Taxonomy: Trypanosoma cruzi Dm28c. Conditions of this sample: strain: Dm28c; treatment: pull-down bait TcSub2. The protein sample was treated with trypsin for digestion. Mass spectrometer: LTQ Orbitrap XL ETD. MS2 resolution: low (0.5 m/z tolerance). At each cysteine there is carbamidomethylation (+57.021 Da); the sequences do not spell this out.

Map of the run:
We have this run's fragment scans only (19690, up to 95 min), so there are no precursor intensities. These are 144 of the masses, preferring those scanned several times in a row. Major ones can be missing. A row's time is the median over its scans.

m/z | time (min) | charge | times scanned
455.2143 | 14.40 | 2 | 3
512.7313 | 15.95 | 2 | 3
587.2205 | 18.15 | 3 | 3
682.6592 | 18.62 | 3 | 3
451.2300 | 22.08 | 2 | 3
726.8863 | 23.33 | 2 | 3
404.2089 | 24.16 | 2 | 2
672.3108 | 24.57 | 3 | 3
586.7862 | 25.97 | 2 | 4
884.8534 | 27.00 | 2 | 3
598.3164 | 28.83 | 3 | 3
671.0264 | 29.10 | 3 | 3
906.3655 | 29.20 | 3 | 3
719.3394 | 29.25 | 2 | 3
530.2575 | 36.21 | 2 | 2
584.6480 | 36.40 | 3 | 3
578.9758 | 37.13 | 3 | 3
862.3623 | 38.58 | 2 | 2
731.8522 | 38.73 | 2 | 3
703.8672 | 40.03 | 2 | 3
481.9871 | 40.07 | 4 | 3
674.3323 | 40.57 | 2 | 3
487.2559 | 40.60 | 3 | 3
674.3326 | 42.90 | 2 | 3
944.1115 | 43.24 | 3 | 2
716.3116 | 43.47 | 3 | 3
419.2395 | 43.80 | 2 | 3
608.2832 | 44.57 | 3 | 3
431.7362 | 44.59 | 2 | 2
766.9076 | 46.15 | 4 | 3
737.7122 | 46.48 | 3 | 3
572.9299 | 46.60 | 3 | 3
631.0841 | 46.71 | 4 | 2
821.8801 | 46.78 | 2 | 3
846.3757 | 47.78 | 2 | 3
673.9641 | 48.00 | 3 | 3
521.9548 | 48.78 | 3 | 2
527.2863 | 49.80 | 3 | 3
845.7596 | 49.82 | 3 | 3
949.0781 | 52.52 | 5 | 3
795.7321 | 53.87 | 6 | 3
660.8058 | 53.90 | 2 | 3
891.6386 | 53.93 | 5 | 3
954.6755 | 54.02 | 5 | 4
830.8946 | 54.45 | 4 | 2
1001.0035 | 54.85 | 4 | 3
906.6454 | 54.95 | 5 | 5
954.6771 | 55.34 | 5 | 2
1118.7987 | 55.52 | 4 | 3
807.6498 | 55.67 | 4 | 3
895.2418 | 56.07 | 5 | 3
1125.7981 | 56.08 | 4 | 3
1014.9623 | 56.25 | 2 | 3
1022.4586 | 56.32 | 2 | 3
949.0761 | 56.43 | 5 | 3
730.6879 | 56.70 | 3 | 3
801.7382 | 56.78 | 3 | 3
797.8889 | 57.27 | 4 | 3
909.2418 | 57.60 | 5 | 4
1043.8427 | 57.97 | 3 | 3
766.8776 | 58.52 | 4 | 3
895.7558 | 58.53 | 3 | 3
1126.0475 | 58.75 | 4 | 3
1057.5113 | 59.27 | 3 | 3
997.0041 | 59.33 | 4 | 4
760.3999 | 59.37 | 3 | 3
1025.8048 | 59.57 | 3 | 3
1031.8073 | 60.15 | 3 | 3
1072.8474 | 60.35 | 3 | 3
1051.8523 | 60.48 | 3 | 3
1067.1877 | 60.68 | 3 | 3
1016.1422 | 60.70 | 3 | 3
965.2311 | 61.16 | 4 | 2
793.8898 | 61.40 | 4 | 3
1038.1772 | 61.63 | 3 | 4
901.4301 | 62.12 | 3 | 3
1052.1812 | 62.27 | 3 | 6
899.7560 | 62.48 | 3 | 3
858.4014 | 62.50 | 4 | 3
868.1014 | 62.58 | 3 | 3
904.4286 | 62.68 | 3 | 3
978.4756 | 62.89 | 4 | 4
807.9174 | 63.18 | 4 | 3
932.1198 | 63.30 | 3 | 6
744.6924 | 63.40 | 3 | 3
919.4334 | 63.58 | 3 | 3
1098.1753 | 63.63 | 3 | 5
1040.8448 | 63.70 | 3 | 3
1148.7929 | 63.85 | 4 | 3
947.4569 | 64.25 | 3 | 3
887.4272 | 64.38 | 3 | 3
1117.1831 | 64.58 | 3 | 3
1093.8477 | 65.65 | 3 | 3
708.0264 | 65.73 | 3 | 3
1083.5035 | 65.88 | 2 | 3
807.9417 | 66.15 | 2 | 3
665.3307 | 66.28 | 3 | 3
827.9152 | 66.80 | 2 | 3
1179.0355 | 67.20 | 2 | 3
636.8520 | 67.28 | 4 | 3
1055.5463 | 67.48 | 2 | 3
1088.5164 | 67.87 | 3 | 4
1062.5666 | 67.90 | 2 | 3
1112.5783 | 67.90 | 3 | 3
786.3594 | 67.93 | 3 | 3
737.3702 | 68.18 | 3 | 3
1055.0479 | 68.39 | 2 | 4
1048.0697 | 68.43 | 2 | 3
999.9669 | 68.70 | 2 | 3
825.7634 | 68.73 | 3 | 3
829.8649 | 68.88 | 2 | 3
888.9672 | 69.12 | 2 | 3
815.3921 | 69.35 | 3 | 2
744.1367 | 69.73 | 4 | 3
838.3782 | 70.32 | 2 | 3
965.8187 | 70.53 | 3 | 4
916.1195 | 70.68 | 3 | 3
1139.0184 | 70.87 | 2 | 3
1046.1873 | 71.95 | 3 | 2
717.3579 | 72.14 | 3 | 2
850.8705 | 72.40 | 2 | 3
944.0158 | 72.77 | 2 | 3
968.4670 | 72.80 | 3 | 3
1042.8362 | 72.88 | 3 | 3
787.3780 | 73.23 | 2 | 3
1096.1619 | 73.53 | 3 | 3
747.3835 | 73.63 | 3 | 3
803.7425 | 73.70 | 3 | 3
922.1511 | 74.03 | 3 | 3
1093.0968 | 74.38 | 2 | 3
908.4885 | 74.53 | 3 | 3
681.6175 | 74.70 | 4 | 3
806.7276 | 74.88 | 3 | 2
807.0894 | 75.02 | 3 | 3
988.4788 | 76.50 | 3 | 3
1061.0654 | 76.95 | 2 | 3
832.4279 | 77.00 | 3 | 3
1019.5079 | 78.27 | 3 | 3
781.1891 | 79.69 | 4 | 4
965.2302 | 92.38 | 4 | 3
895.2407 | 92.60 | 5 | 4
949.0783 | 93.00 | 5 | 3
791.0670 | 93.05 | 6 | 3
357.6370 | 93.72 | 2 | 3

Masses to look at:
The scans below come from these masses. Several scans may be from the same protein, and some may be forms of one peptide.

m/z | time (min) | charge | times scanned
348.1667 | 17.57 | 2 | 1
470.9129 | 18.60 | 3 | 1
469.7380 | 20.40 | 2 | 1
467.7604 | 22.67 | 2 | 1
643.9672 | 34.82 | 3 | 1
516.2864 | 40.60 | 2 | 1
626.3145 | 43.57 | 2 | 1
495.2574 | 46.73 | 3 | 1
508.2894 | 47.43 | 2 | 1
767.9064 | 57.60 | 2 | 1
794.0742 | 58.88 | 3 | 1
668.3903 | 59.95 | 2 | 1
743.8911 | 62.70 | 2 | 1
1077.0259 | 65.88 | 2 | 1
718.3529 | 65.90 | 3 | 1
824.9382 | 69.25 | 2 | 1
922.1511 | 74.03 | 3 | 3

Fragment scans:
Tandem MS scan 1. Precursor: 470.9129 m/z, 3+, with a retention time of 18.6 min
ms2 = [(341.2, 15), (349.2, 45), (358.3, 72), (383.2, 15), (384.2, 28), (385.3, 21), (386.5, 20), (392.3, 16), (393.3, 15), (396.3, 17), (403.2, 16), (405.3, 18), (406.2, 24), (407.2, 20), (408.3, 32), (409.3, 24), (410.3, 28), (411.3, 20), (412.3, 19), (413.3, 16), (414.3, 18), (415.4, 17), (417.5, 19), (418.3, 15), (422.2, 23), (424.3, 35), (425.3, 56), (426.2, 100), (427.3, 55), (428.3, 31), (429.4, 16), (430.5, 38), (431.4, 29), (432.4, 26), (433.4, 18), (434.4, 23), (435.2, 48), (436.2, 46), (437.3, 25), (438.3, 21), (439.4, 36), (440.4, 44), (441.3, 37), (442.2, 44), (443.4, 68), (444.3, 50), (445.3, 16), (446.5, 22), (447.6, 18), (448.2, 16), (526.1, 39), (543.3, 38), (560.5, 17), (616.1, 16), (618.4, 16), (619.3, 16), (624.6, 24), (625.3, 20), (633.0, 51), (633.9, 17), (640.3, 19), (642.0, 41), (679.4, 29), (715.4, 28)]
ID: KGNGSVYQVHGHK (probable, 85%)
Annotated peaks: 341.2 -> y3; 642.0 -> y12²⁺; 543.3 -> b6; 633.0 -> b12²⁺

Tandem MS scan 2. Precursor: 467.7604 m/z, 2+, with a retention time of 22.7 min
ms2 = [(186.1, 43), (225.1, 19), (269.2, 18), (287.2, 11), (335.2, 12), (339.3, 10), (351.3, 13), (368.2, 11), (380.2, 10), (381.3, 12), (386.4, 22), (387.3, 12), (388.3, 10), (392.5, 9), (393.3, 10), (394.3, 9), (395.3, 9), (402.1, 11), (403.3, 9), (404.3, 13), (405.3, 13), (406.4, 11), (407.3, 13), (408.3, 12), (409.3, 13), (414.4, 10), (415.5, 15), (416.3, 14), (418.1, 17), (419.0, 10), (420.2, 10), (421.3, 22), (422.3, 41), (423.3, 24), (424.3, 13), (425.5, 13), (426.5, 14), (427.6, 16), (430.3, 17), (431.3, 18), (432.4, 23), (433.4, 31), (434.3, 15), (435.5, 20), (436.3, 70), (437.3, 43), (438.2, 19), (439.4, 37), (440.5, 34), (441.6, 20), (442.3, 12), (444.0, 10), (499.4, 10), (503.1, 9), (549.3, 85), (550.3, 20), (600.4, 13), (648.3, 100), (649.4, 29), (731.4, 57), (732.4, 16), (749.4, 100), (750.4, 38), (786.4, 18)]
ID: GKTVLTCR (probable, 95%)
Annotated peaks: 335.2 -> y2; 436.3 -> y3; 549.3 -> y4; 648.3 -> y5; 749.4 -> y6; 439.4 -> y7²⁺; 186.1 -> b2; 287.2 -> b3; 386.4 -> b4; 499.4 -> b5; 600.4 -> b6; 269.2 -> b3-H2O; 368.2 -> b4-H2O; 550.3 -> y4 13C; 649.4 -> y5 13C; 750.4 -> y6 13C

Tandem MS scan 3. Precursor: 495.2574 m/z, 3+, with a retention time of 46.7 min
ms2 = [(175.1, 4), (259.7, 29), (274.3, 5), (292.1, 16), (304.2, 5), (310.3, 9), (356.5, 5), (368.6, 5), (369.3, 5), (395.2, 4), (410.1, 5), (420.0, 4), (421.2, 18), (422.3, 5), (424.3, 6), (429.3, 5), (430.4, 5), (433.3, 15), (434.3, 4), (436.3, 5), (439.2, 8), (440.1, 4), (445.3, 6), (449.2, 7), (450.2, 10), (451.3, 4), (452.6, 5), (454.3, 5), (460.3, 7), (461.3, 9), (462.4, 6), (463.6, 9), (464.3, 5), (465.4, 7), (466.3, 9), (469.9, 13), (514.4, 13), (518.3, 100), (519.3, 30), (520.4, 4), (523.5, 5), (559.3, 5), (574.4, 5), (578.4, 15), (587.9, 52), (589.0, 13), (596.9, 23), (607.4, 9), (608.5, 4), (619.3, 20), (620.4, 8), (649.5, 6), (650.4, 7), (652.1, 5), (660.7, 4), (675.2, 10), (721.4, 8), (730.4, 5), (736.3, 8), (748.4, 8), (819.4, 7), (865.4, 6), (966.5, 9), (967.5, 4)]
ID: YKFPAEETPFVR (confident, 99%)
Annotated peaks: 175.1 -> y1; 274.3 -> y2; 421.2 -> y3; 518.3 -> y4; 619.3 -> y5; 310.3 -> y5²⁺; 748.4 -> y6; 660.7 -> y11²⁺; 292.1 -> b2; 607.4 -> b5; 736.3 -> b6; 865.4 -> b7; 433.3 -> b7²⁺; 966.5 -> b8; 730.4 -> y6-H2O; 514.4 -> y9-H2O²⁺; 587.9 -> y10-H2O²⁺; 259.7 -> y4²⁺ or b4-H2O²⁺; 596.9 -> y10²⁺ or b10-H2O²⁺; 519.3 -> y4 13C; 608.5 -> b5 13C; 620.4 -> y5 13C; 967.5 -> b8 13C

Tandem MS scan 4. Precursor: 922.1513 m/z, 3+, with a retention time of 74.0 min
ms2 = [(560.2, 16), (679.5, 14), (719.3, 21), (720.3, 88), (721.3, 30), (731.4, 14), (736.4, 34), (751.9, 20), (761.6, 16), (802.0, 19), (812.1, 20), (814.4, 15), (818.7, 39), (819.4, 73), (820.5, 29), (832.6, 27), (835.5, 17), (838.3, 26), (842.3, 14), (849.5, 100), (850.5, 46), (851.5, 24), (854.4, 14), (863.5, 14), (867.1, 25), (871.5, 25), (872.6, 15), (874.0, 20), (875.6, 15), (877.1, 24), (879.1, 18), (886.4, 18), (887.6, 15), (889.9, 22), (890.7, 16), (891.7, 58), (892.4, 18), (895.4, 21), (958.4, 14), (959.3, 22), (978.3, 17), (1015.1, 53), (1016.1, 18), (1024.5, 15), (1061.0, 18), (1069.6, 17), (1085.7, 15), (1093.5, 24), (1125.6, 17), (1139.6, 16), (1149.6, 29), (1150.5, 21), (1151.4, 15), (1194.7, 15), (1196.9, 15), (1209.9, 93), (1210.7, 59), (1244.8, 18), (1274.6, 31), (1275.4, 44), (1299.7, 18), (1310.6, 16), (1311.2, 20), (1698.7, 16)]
ID: APLAIGNVLPLGQIT(+27.99)EGCIVCNVEAK (possible, 40%)
Annotated peaks: 560.2 -> y5; 720.3 -> y6; 819.4 -> y7; 1149.6 -> y10; 958.4 -> y17²⁺; 1015.1 -> y18²⁺; 736.4 -> b8; 849.5 -> b9; 1244.8 -> b13; 679.5 -> b14²⁺; 1209.9 -> b23²⁺; 1274.6 -> b24²⁺; 721.3 -> y6 13C; 820.5 -> y7 13C; 850.5 -> b9 13C; 1150.5 -> y10 13C

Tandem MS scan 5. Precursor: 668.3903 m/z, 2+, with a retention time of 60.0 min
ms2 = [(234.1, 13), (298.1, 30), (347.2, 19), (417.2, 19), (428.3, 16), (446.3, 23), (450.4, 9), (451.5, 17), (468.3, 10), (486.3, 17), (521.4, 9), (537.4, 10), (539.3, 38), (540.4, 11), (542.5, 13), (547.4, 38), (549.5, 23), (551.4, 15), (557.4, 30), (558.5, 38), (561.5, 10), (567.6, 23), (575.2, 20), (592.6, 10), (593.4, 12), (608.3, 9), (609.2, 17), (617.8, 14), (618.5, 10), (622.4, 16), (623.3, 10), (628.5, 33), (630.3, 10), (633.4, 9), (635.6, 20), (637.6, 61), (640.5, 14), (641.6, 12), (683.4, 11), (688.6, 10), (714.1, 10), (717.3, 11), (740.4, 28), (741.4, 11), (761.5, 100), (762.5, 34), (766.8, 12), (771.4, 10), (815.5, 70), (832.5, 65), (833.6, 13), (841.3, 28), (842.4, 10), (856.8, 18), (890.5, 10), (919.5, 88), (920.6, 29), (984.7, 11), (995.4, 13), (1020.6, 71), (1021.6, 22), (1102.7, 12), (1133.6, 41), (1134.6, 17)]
ID: TTLTSAITTVLSK (confident, 99%)
Annotated peaks: 234.1 -> y2; 347.2 -> y3; 446.3 -> y4; 547.4 -> y5; 761.5 -> y7; 832.5 -> y8; 919.5 -> y9; 1020.6 -> y10; 1133.6 -> y11; 567.6 -> y11²⁺; 417.2 -> b4; 890.5 -> b9; 1102.7 -> b11; 428.3 -> y4-H2O; 630.3 -> y6-H2O; 815.5 -> y8-NH3; 558.5 -> y11-H2O²⁺; 298.1 -> b3-H2O; 486.3 -> b5-H2O; 771.4 -> b8-H2O; 762.5 -> y7 13C; 833.6 -> y8 13C; 920.6 -> y9 13C; 1021.6 -> y10 13C; 1134.6 -> y11 13C

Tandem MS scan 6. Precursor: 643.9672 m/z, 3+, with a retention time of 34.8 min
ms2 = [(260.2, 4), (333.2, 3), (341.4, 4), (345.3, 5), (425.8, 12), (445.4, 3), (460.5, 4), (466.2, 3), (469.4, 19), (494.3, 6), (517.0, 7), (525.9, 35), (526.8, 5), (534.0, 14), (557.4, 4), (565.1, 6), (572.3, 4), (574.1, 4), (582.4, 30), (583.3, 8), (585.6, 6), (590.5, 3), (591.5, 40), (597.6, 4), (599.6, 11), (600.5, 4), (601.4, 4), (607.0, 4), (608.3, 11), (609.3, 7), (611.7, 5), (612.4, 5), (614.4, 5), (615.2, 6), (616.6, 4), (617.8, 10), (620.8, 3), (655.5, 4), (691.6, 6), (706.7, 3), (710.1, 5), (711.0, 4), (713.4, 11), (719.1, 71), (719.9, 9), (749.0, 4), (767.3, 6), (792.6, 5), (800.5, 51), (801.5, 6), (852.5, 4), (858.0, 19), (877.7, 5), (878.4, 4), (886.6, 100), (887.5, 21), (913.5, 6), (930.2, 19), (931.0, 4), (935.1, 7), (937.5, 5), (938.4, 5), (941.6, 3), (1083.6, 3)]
ID: ASGDYCIIISHNHETGR (confident, 99%)
Annotated peaks: 333.2 -> y3; 599.6 -> y5; 713.4 -> y6; 425.8 -> y7²⁺; 937.5 -> y8; 469.4 -> y8²⁺; 525.9 -> y9²⁺; 582.4 -> y10²⁺; 719.1 -> y12²⁺; 800.5 -> y13²⁺; 534.0 -> y13³⁺; 858.0 -> y14²⁺; 886.6 -> y15²⁺; 591.5 -> y15³⁺; 930.2 -> y16²⁺; 494.3 -> b5; 767.3 -> b7; 600.5 -> y5 13C

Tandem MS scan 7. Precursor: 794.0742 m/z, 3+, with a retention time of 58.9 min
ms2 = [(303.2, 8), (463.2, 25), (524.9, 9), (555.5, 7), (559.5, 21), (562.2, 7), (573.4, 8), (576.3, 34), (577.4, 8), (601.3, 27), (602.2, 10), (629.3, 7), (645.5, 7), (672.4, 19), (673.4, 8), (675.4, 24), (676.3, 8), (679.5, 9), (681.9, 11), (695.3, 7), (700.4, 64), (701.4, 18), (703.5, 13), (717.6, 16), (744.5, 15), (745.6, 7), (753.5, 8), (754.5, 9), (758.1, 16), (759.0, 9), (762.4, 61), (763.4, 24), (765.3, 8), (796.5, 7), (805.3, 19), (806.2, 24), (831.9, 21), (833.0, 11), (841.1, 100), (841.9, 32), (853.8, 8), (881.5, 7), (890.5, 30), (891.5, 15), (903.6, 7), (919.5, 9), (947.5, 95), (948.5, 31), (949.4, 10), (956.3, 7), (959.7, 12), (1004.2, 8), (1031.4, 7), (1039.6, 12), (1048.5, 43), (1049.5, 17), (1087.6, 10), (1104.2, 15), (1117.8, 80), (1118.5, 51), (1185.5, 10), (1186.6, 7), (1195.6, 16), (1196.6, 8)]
ID: VKELMVAPEGMFTGQSVLCGVK (confident, 99%)
Annotated peaks: 303.2 -> y3; 463.2 -> y4; 576.3 -> y5; 675.4 -> y6; 762.4 -> y7; 890.5 -> y8; 947.5 -> y9; 1048.5 -> y10; 524.9 -> y10²⁺; 1195.6 -> y11; 805.3 -> y15²⁺; 841.1 -> y16²⁺; 601.3 -> b5; 700.4 -> b6; 1185.5 -> b11; 717.6 -> b13²⁺; 959.7 -> b18²⁺; 1039.6 -> b19²⁺; 1117.8 -> b21²⁺; 1031.4 -> y10-NH3; 796.5 -> y15-H2O²⁺; 831.9 -> y16-H2O²⁺; 881.5 -> y17-H2O²⁺; 753.5 -> b7-H2O; 754.5 -> b7-NH3; 672.4 -> a6; 577.4 -> y5 13C; 602.2 -> b5 13C; 676.3 -> y6 13C; 701.4 -> b6 13C; 763.4 -> y7 13C; 891.5 -> y8 13C; 948.5 -> y9 13C; 1049.5 -> y10 13C; 1186.6 -> b11 13C; 1196.6 -> y11 13C

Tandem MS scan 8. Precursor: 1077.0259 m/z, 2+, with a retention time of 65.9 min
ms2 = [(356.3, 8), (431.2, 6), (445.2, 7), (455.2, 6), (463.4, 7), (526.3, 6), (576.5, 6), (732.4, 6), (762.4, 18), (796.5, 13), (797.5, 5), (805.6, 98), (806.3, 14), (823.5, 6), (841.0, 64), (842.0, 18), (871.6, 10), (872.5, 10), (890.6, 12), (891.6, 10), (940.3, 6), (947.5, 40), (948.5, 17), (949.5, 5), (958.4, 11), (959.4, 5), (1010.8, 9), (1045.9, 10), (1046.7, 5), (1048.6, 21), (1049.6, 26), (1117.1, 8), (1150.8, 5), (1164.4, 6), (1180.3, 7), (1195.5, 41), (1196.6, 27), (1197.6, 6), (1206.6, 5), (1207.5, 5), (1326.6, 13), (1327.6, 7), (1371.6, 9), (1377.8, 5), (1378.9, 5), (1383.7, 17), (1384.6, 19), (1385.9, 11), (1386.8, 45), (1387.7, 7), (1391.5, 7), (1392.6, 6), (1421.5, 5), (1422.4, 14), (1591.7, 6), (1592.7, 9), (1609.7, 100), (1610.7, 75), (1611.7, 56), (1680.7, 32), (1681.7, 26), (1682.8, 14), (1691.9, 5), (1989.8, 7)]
Compared with scan 7, this peptide measures about 227.16 Da lighter. Shared peaks include scan 7's y5, y7, y8, y9, y10, y11, y15²⁺ and y16²⁺. Moved by the same mass: scan 7's b11 to 958.4 (b9 here).
ID: ELMVAPEGMFTGQSVLCGVK (confident, 99%)
Annotated peaks: 463.4 -> y4; 576.5 -> y5; 762.4 -> y7; 890.6 -> y8; 947.5 -> y9; 1048.6 -> y10; 1195.5 -> y11; 1326.6 -> y12; 1383.7 -> y13; 1609.7 -> y15; 805.6 -> y15²⁺; 1680.7 -> y16; 841.0 -> y16²⁺; 958.4 -> b9; 1206.6 -> b11; 1391.5 -> b13; 1591.7 -> y15-H2O; 1592.7 -> y15-NH3; 796.5 -> y15-H2O²⁺; 356.3 -> b3-H2O; 455.2 -> b4-H2O; 526.3 -> b5-H2O; 940.3 -> b9-H2O; 1989.8 -> b19-NH3; 948.5 -> y9 13C; 959.4 -> b9 13C; 1196.6 -> y11 13C; 1207.5 -> b11 13C; 1327.6 -> y12 13C; 1392.6 -> b13 13C; 1610.7 -> y15 13C; 1681.7 -> y16 13C

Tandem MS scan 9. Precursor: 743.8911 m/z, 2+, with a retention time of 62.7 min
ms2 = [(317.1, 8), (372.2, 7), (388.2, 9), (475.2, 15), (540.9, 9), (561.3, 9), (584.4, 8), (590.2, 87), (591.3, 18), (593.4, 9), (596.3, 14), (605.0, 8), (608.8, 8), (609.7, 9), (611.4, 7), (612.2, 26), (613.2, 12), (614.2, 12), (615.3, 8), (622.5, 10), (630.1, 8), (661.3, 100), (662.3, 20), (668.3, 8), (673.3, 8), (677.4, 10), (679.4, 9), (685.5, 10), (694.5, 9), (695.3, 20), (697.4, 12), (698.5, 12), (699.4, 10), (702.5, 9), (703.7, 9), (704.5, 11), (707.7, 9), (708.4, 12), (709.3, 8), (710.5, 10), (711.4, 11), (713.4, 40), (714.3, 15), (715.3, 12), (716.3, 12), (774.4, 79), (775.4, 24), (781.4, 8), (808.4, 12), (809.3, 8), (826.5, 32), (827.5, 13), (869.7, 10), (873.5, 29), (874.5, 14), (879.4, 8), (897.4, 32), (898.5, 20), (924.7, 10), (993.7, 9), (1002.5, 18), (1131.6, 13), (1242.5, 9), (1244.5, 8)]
ID: unassigned

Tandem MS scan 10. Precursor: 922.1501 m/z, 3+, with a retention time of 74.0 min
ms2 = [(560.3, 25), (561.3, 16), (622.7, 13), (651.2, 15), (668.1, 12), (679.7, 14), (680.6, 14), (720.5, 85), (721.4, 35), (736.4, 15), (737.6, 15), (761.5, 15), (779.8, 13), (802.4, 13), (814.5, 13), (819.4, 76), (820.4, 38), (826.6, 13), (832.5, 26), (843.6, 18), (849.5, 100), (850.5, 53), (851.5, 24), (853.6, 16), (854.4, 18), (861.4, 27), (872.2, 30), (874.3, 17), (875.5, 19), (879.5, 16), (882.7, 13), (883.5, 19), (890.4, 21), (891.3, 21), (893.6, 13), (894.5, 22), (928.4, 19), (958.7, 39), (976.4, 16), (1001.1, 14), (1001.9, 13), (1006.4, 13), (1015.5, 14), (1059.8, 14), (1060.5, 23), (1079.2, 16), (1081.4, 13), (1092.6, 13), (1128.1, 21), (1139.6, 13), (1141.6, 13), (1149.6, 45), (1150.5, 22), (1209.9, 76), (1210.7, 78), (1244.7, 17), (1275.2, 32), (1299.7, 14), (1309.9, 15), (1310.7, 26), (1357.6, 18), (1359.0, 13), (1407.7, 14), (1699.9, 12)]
ID: APLAIGNVLPLGQIT(+27.99)EGCIVCNVEAK (possible, 40%)
Annotated peaks: 560.3 -> y5; 720.5 -> y6; 819.4 -> y7; 1092.6 -> y9; 1149.6 -> y10; 1407.7 -> y12; 853.6 -> y15²⁺; 958.7 -> y17²⁺; 736.4 -> b8; 849.5 -> b9; 1244.7 -> b13; 679.7 -> b14²⁺; 1209.9 -> b23²⁺; 1309.9 -> b25²⁺; 832.5 -> b9-NH3; 721.4 -> y6 13C; 820.4 -> y7 13C; 850.5 -> b9 13C; 1150.5 -> y10 13C

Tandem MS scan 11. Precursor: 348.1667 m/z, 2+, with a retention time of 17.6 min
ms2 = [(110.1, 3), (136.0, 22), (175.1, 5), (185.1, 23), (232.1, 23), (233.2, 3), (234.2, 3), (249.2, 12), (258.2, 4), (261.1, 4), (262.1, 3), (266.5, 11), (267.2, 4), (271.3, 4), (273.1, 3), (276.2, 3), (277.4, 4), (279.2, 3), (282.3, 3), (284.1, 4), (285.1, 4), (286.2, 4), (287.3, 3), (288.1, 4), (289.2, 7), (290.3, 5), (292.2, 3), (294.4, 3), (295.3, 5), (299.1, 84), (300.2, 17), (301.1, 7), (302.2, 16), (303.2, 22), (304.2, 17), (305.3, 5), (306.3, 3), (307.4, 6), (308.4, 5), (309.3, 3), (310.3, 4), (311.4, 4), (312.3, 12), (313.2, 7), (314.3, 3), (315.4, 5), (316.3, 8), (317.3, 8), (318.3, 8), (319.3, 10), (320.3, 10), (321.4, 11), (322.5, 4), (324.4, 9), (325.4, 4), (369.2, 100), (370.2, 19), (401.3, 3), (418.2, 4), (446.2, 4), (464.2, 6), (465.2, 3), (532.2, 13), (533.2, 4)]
ID: unidentified

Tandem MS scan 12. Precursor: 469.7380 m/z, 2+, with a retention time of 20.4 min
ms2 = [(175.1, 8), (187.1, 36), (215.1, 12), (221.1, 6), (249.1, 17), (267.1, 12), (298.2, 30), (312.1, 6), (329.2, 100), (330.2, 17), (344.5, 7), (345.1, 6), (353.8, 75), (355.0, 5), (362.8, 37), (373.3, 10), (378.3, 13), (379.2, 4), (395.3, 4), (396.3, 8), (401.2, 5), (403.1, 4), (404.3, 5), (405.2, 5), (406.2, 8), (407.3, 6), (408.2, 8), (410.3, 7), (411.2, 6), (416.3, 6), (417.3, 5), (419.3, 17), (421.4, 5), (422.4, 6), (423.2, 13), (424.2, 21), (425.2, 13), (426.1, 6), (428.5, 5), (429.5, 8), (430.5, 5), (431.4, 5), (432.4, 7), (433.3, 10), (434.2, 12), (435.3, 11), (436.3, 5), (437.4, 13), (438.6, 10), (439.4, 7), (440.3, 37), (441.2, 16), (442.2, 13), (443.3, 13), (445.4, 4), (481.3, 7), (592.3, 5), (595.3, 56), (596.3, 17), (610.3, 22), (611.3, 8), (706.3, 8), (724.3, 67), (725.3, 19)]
ID: TIEHEPGR (confident, 99%)
Annotated peaks: 175.1 -> y1; 329.2 -> y3; 595.3 -> y5; 298.2 -> y5²⁺; 724.3 -> y6; 362.8 -> y6²⁺; 419.3 -> y7²⁺; 215.1 -> b2; 481.3 -> b4; 610.3 -> b5; 312.1 -> y3-NH3; 706.3 -> y6-H2O; 592.3 -> b5-H2O; 187.1 -> a2; 596.3 -> y5 13C; 611.3 -> b5 13C; 725.3 -> y6 13C

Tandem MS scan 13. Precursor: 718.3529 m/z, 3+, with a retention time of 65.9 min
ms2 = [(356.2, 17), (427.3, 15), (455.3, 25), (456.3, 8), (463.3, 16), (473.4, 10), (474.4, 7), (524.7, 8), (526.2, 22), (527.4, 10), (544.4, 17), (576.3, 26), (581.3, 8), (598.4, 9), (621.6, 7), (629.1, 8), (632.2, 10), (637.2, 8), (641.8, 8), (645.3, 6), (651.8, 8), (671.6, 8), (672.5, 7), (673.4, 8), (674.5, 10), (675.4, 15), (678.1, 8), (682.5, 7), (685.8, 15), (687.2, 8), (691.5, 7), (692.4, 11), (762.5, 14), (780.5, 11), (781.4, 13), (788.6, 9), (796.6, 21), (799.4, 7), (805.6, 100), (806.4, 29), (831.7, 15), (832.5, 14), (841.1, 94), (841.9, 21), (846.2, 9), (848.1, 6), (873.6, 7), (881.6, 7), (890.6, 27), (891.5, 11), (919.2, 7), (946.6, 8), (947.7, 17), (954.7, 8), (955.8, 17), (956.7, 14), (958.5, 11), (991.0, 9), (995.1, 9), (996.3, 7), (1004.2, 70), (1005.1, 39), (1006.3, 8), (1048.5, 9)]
The same neutral mass as scan 8, in a different charge state and at about the same time. The peaks in common include scan 8's b9, y4, y5, y7, y9, y10, y15²⁺ and y16²⁺.
ID: ELMVAPEGMFTGQSVLCGVK (confident, 99%)
Annotated peaks: 463.3 -> y4; 576.3 -> y5; 675.4 -> y6; 762.5 -> y7; 947.7 -> y9; 1048.5 -> y10; 524.7 -> y10²⁺; 598.4 -> y11²⁺; 692.4 -> y13²⁺; 805.6 -> y15²⁺; 841.1 -> y16²⁺; 473.4 -> b4; 544.4 -> b5; 958.5 -> b9; 846.2 -> b16²⁺; 954.7 -> b18²⁺; 1004.2 -> b19²⁺; 873.6 -> y8-NH3; 881.6 -> y17-H2O²⁺; 356.2 -> b3-H2O; 455.3 -> b4-H2O; 799.4 -> a8; 890.6 -> y8 or y17²⁺; 456.3 -> b4-H2O 13C

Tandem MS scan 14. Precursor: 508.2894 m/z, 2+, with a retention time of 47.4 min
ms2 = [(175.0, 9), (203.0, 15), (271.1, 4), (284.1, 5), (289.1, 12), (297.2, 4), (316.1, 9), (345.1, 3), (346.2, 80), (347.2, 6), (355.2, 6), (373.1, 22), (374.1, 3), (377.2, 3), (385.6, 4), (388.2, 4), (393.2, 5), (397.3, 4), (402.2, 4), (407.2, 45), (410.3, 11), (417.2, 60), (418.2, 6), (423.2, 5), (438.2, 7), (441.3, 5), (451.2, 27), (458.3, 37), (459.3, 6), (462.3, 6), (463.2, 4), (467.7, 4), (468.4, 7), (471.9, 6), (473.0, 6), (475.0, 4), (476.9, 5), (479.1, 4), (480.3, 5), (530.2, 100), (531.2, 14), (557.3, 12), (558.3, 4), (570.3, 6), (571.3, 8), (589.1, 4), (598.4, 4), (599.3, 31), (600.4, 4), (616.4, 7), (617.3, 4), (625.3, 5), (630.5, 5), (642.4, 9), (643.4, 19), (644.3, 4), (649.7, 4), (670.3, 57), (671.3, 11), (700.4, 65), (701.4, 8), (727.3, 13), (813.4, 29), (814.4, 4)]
ID: AMIGIIAGGGR (confident, 99%)
Annotated peaks: 289.1 -> y3; 346.2 -> y4; 417.2 -> y5; 530.2 -> y6; 643.4 -> y7; 700.4 -> y8; 813.4 -> y9; 407.2 -> y9²⁺; 203.0 -> b2; 316.1 -> b3; 373.1 -> b4; 599.3 -> b6; 670.3 -> b7; 727.3 -> b8; 271.1 -> y3-H2O; 355.2 -> b4-H2O; 345.1 -> a4; 571.3 -> a6; 642.4 -> a7; 175.0 -> a2 or y1; 374.1 -> b4 13C; 418.2 -> y5 13C; 531.2 -> y6 13C; 600.4 -> b6 13C; 644.3 -> y7 13C; 671.3 -> b7 13C; 701.4 -> y8 13C; 814.4 -> y9 13C

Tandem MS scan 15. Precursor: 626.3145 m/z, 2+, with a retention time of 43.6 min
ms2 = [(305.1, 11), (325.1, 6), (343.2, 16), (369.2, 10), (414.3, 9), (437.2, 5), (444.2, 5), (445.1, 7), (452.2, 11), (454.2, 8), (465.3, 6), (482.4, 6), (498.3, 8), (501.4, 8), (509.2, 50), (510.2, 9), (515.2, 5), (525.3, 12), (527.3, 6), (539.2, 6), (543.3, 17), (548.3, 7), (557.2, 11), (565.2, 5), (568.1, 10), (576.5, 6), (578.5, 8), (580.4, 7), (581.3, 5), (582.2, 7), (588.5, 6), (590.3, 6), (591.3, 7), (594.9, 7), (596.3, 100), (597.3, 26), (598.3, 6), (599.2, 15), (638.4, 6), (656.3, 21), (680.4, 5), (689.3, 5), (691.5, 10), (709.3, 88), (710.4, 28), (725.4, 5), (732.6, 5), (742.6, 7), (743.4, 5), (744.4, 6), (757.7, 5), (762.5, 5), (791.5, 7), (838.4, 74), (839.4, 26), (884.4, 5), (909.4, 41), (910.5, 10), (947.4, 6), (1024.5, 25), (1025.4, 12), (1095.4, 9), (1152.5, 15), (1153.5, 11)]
ID: VGADAELSGFSAK (confident, 99%)
Annotated peaks: 305.1 -> y3; 452.2 -> y4; 509.2 -> y5; 596.3 -> y6; 709.3 -> y7; 838.4 -> y8; 909.4 -> y9; 1024.5 -> y10; 1095.4 -> y11; 548.3 -> y11²⁺; 1152.5 -> y12; 343.2 -> b4; 414.3 -> b5; 543.3 -> b6; 656.3 -> b7; 947.4 -> b10; 325.1 -> b4-H2O; 638.4 -> b7-H2O; 725.4 -> b8-H2O; 510.2 -> y5 13C; 597.3 -> y6 13C; 710.4 -> y7 13C; 839.4 -> y8 13C; 910.5 -> y9 13C; 1025.4 -> y10 13C; 1153.5 -> y12 13C

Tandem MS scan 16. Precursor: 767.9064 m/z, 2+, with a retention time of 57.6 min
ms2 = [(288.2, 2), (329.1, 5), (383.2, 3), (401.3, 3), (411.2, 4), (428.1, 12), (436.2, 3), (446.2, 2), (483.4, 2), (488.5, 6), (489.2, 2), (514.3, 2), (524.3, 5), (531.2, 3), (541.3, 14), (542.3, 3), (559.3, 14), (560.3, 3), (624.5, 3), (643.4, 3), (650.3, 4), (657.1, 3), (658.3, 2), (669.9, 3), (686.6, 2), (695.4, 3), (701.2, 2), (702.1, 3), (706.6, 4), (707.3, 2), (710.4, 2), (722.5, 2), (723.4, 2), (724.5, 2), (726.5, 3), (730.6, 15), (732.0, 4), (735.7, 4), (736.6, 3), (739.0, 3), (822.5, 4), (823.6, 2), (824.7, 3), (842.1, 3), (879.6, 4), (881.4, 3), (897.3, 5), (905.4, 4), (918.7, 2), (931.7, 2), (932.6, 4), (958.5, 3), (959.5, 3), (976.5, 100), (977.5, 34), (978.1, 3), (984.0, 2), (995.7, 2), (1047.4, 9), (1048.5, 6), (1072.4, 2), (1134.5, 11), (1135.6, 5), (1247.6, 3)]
ID: GMVLSAPGATTLFNR (confident, 99%)
Annotated peaks: 436.2 -> y3; 650.3 -> y5; 822.5 -> y7; 976.5 -> y9; 1047.4 -> y10; 524.3 -> y10²⁺; 1134.5 -> y11; 1247.6 -> y12; 288.2 -> b3; 401.3 -> b4; 559.3 -> b6; 730.6 -> y14-H2O²⁺; 383.2 -> b4-H2O; 541.3 -> b6-H2O; 695.4 -> b8-H2O; 560.3 -> b6 13C; 823.6 -> y7 13C; 977.5 -> y9 13C; 1048.5 -> y10 13C; 1135.6 -> y11 13C

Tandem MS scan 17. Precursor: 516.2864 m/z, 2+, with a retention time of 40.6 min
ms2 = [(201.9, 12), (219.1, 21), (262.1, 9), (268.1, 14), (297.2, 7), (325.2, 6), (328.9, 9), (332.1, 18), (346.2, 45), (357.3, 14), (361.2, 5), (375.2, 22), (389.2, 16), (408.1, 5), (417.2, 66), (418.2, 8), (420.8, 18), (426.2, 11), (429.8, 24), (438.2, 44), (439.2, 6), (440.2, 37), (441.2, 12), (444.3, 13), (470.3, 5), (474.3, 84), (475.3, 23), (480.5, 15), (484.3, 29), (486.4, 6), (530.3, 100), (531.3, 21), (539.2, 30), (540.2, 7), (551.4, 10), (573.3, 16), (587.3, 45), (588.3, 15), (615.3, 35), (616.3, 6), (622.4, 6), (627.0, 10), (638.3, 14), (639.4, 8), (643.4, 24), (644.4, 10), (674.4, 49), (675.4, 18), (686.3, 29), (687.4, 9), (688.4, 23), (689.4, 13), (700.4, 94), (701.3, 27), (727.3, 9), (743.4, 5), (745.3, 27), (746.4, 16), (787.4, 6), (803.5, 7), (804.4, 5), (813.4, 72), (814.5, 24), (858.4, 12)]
Against scan 14, this peptide measures about 15.99 Da heavier. Recurring here: scan 14's y4, y5, y6, y7, y8 and y9. Moved by the same mass: that scan's b2 to 219.1, b3 to 332.1, b4 to 389.2, b6 to 615.3, b7 to 686.3.
ID: AM(+15.99)IGIIAGGGR (confident, 99%)
Annotated peaks: 346.2 -> y4; 417.2 -> y5; 530.3 -> y6; 643.4 -> y7; 700.4 -> y8; 813.4 -> y9; 219.1 -> b2; 332.1 -> b3; 389.2 -> b4; 615.3 -> b6; 686.3 -> b7; 743.4 -> b8; 484.3 -> b5-H2O; 361.2 -> a4; 418.2 -> y5 13C; 531.3 -> y6 13C; 616.3 -> b6 13C; 644.4 -> y7 13C; 687.4 -> b7 13C; 701.3 -> y8 13C; 814.5 -> y9 13C

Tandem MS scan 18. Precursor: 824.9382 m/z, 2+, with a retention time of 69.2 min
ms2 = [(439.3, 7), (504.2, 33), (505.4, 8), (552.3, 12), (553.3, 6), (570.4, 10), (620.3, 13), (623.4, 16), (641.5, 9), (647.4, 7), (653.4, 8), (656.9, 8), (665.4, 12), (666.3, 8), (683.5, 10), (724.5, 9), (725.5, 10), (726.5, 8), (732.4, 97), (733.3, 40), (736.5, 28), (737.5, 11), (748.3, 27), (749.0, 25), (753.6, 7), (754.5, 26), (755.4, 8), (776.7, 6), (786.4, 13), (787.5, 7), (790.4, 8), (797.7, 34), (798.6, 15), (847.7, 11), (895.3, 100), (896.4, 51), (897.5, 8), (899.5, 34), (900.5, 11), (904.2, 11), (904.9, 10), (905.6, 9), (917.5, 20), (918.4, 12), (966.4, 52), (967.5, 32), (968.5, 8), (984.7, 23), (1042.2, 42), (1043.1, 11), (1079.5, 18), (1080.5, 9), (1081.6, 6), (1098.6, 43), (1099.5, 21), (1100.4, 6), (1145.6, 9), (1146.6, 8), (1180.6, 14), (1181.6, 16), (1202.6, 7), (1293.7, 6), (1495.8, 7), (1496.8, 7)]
ID: ELLLTLAYPMPMEK (confident, 99%)
Annotated peaks: 504.2 -> y4; 732.4 -> y6; 895.3 -> y7; 966.4 -> y8; 1079.5 -> y9; 1180.6 -> y10; 1293.7 -> y11; 647.4 -> y11²⁺; 570.4 -> b5; 683.5 -> b6; 754.5 -> b7; 917.5 -> b8; 1145.6 -> b10; 439.3 -> y7-H2O²⁺; 552.3 -> b5-H2O; 665.4 -> b6-H2O; 736.5 -> b7-H2O; 899.5 -> b8-H2O; 505.4 -> y4 13C; 733.3 -> y6 13C; 737.5 -> b7-H2O 13C; 755.4 -> b7 13C; 896.4 -> y7 13C; 900.5 -> b8-H2O 13C; 918.4 -> b8 13C; 967.5 -> y8 13C; 1080.5 -> y9 13C

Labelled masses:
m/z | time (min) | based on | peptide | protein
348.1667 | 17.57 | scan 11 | not assigned | -
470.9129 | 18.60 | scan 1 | KGNGSVYQVHGHK | Putative 60S ribosomal protein L8 (A0A2V2W5B2)
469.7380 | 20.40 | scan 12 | TIEHEPGR | Putative 60S ribosomal protein L8 (A0A2V2W5B2)
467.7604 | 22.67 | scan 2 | GKTVLTCR | Putative 60S ribosomal protein L8 (A0A2V2W5B2)
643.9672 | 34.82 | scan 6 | ASGDYCIIISHNHETGR | Putative 60S ribosomal protein L8 (A0A2V2W5B2)
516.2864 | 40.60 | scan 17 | AM(+15.99)IGIIAGGGR | Putative 60S ribosomal protein L8 (A0A2V2W5B2)
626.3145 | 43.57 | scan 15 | VGADAELSGFSAK | Elongation factor Tu (V5DN37)
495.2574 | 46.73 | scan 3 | YKFPAEETPFVR | Elongation factor Tu (V5DN37)
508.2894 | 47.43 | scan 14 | AMIGIIAGGGR | Putative 60S ribosomal protein L8 (A0A2V2W5B2)
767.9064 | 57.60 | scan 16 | GMVLSAPGATTLFNR | Elongation factor Tu (V5DN37)
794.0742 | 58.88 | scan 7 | VKELMVAPEGMFTGQSVLCGVK | Putative 60S ribosomal protein L8 (A0A2V2W5B2)
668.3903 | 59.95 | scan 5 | TTLTSAITTVLSK | Elongation factor Tu (V5DN37)
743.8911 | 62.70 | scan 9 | not assigned | -
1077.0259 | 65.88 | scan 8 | ELMVAPEGMFTGQSVLCGVK | Putative 60S ribosomal protein L8 (A0A2V2W5B2)
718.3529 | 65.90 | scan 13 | ELMVAPEGMFTGQSVLCGVK | Putative 60S ribosomal protein L8 (A0A2V2W5B2)
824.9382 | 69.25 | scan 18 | ELLLTLAYPMPMEK | Elongation factor Tu (V5DN37)
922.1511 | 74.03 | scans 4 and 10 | APLAIGNVLPLGQIT(+27.99)EGCIVCNVEAK (only a guess) | Putative 60S ribosomal protein L8 (A0A2V2W5B2), if the peptide is right

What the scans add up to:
- Scans 1, 2, 6, 7, 8, 12, 13, 14 and 17: 7 peptides of Putative 60S ribosomal protein L8 (C4B63_3g1107, A0A2V2W5B2). These scans cover residues 2-22, 47-54, 72-93, 129-145 and 164-174 of its 260 residues. Scans 4 and 10 may belong here too.
- Scans 3, 5, 15, 16 and 18: 5 peptides of Elongation factor Tu (TCDM_02373, V5DN37). These scans cover residues 38-50, 174-185, 254-266, 312-326 and 410-423 of its 469 residues.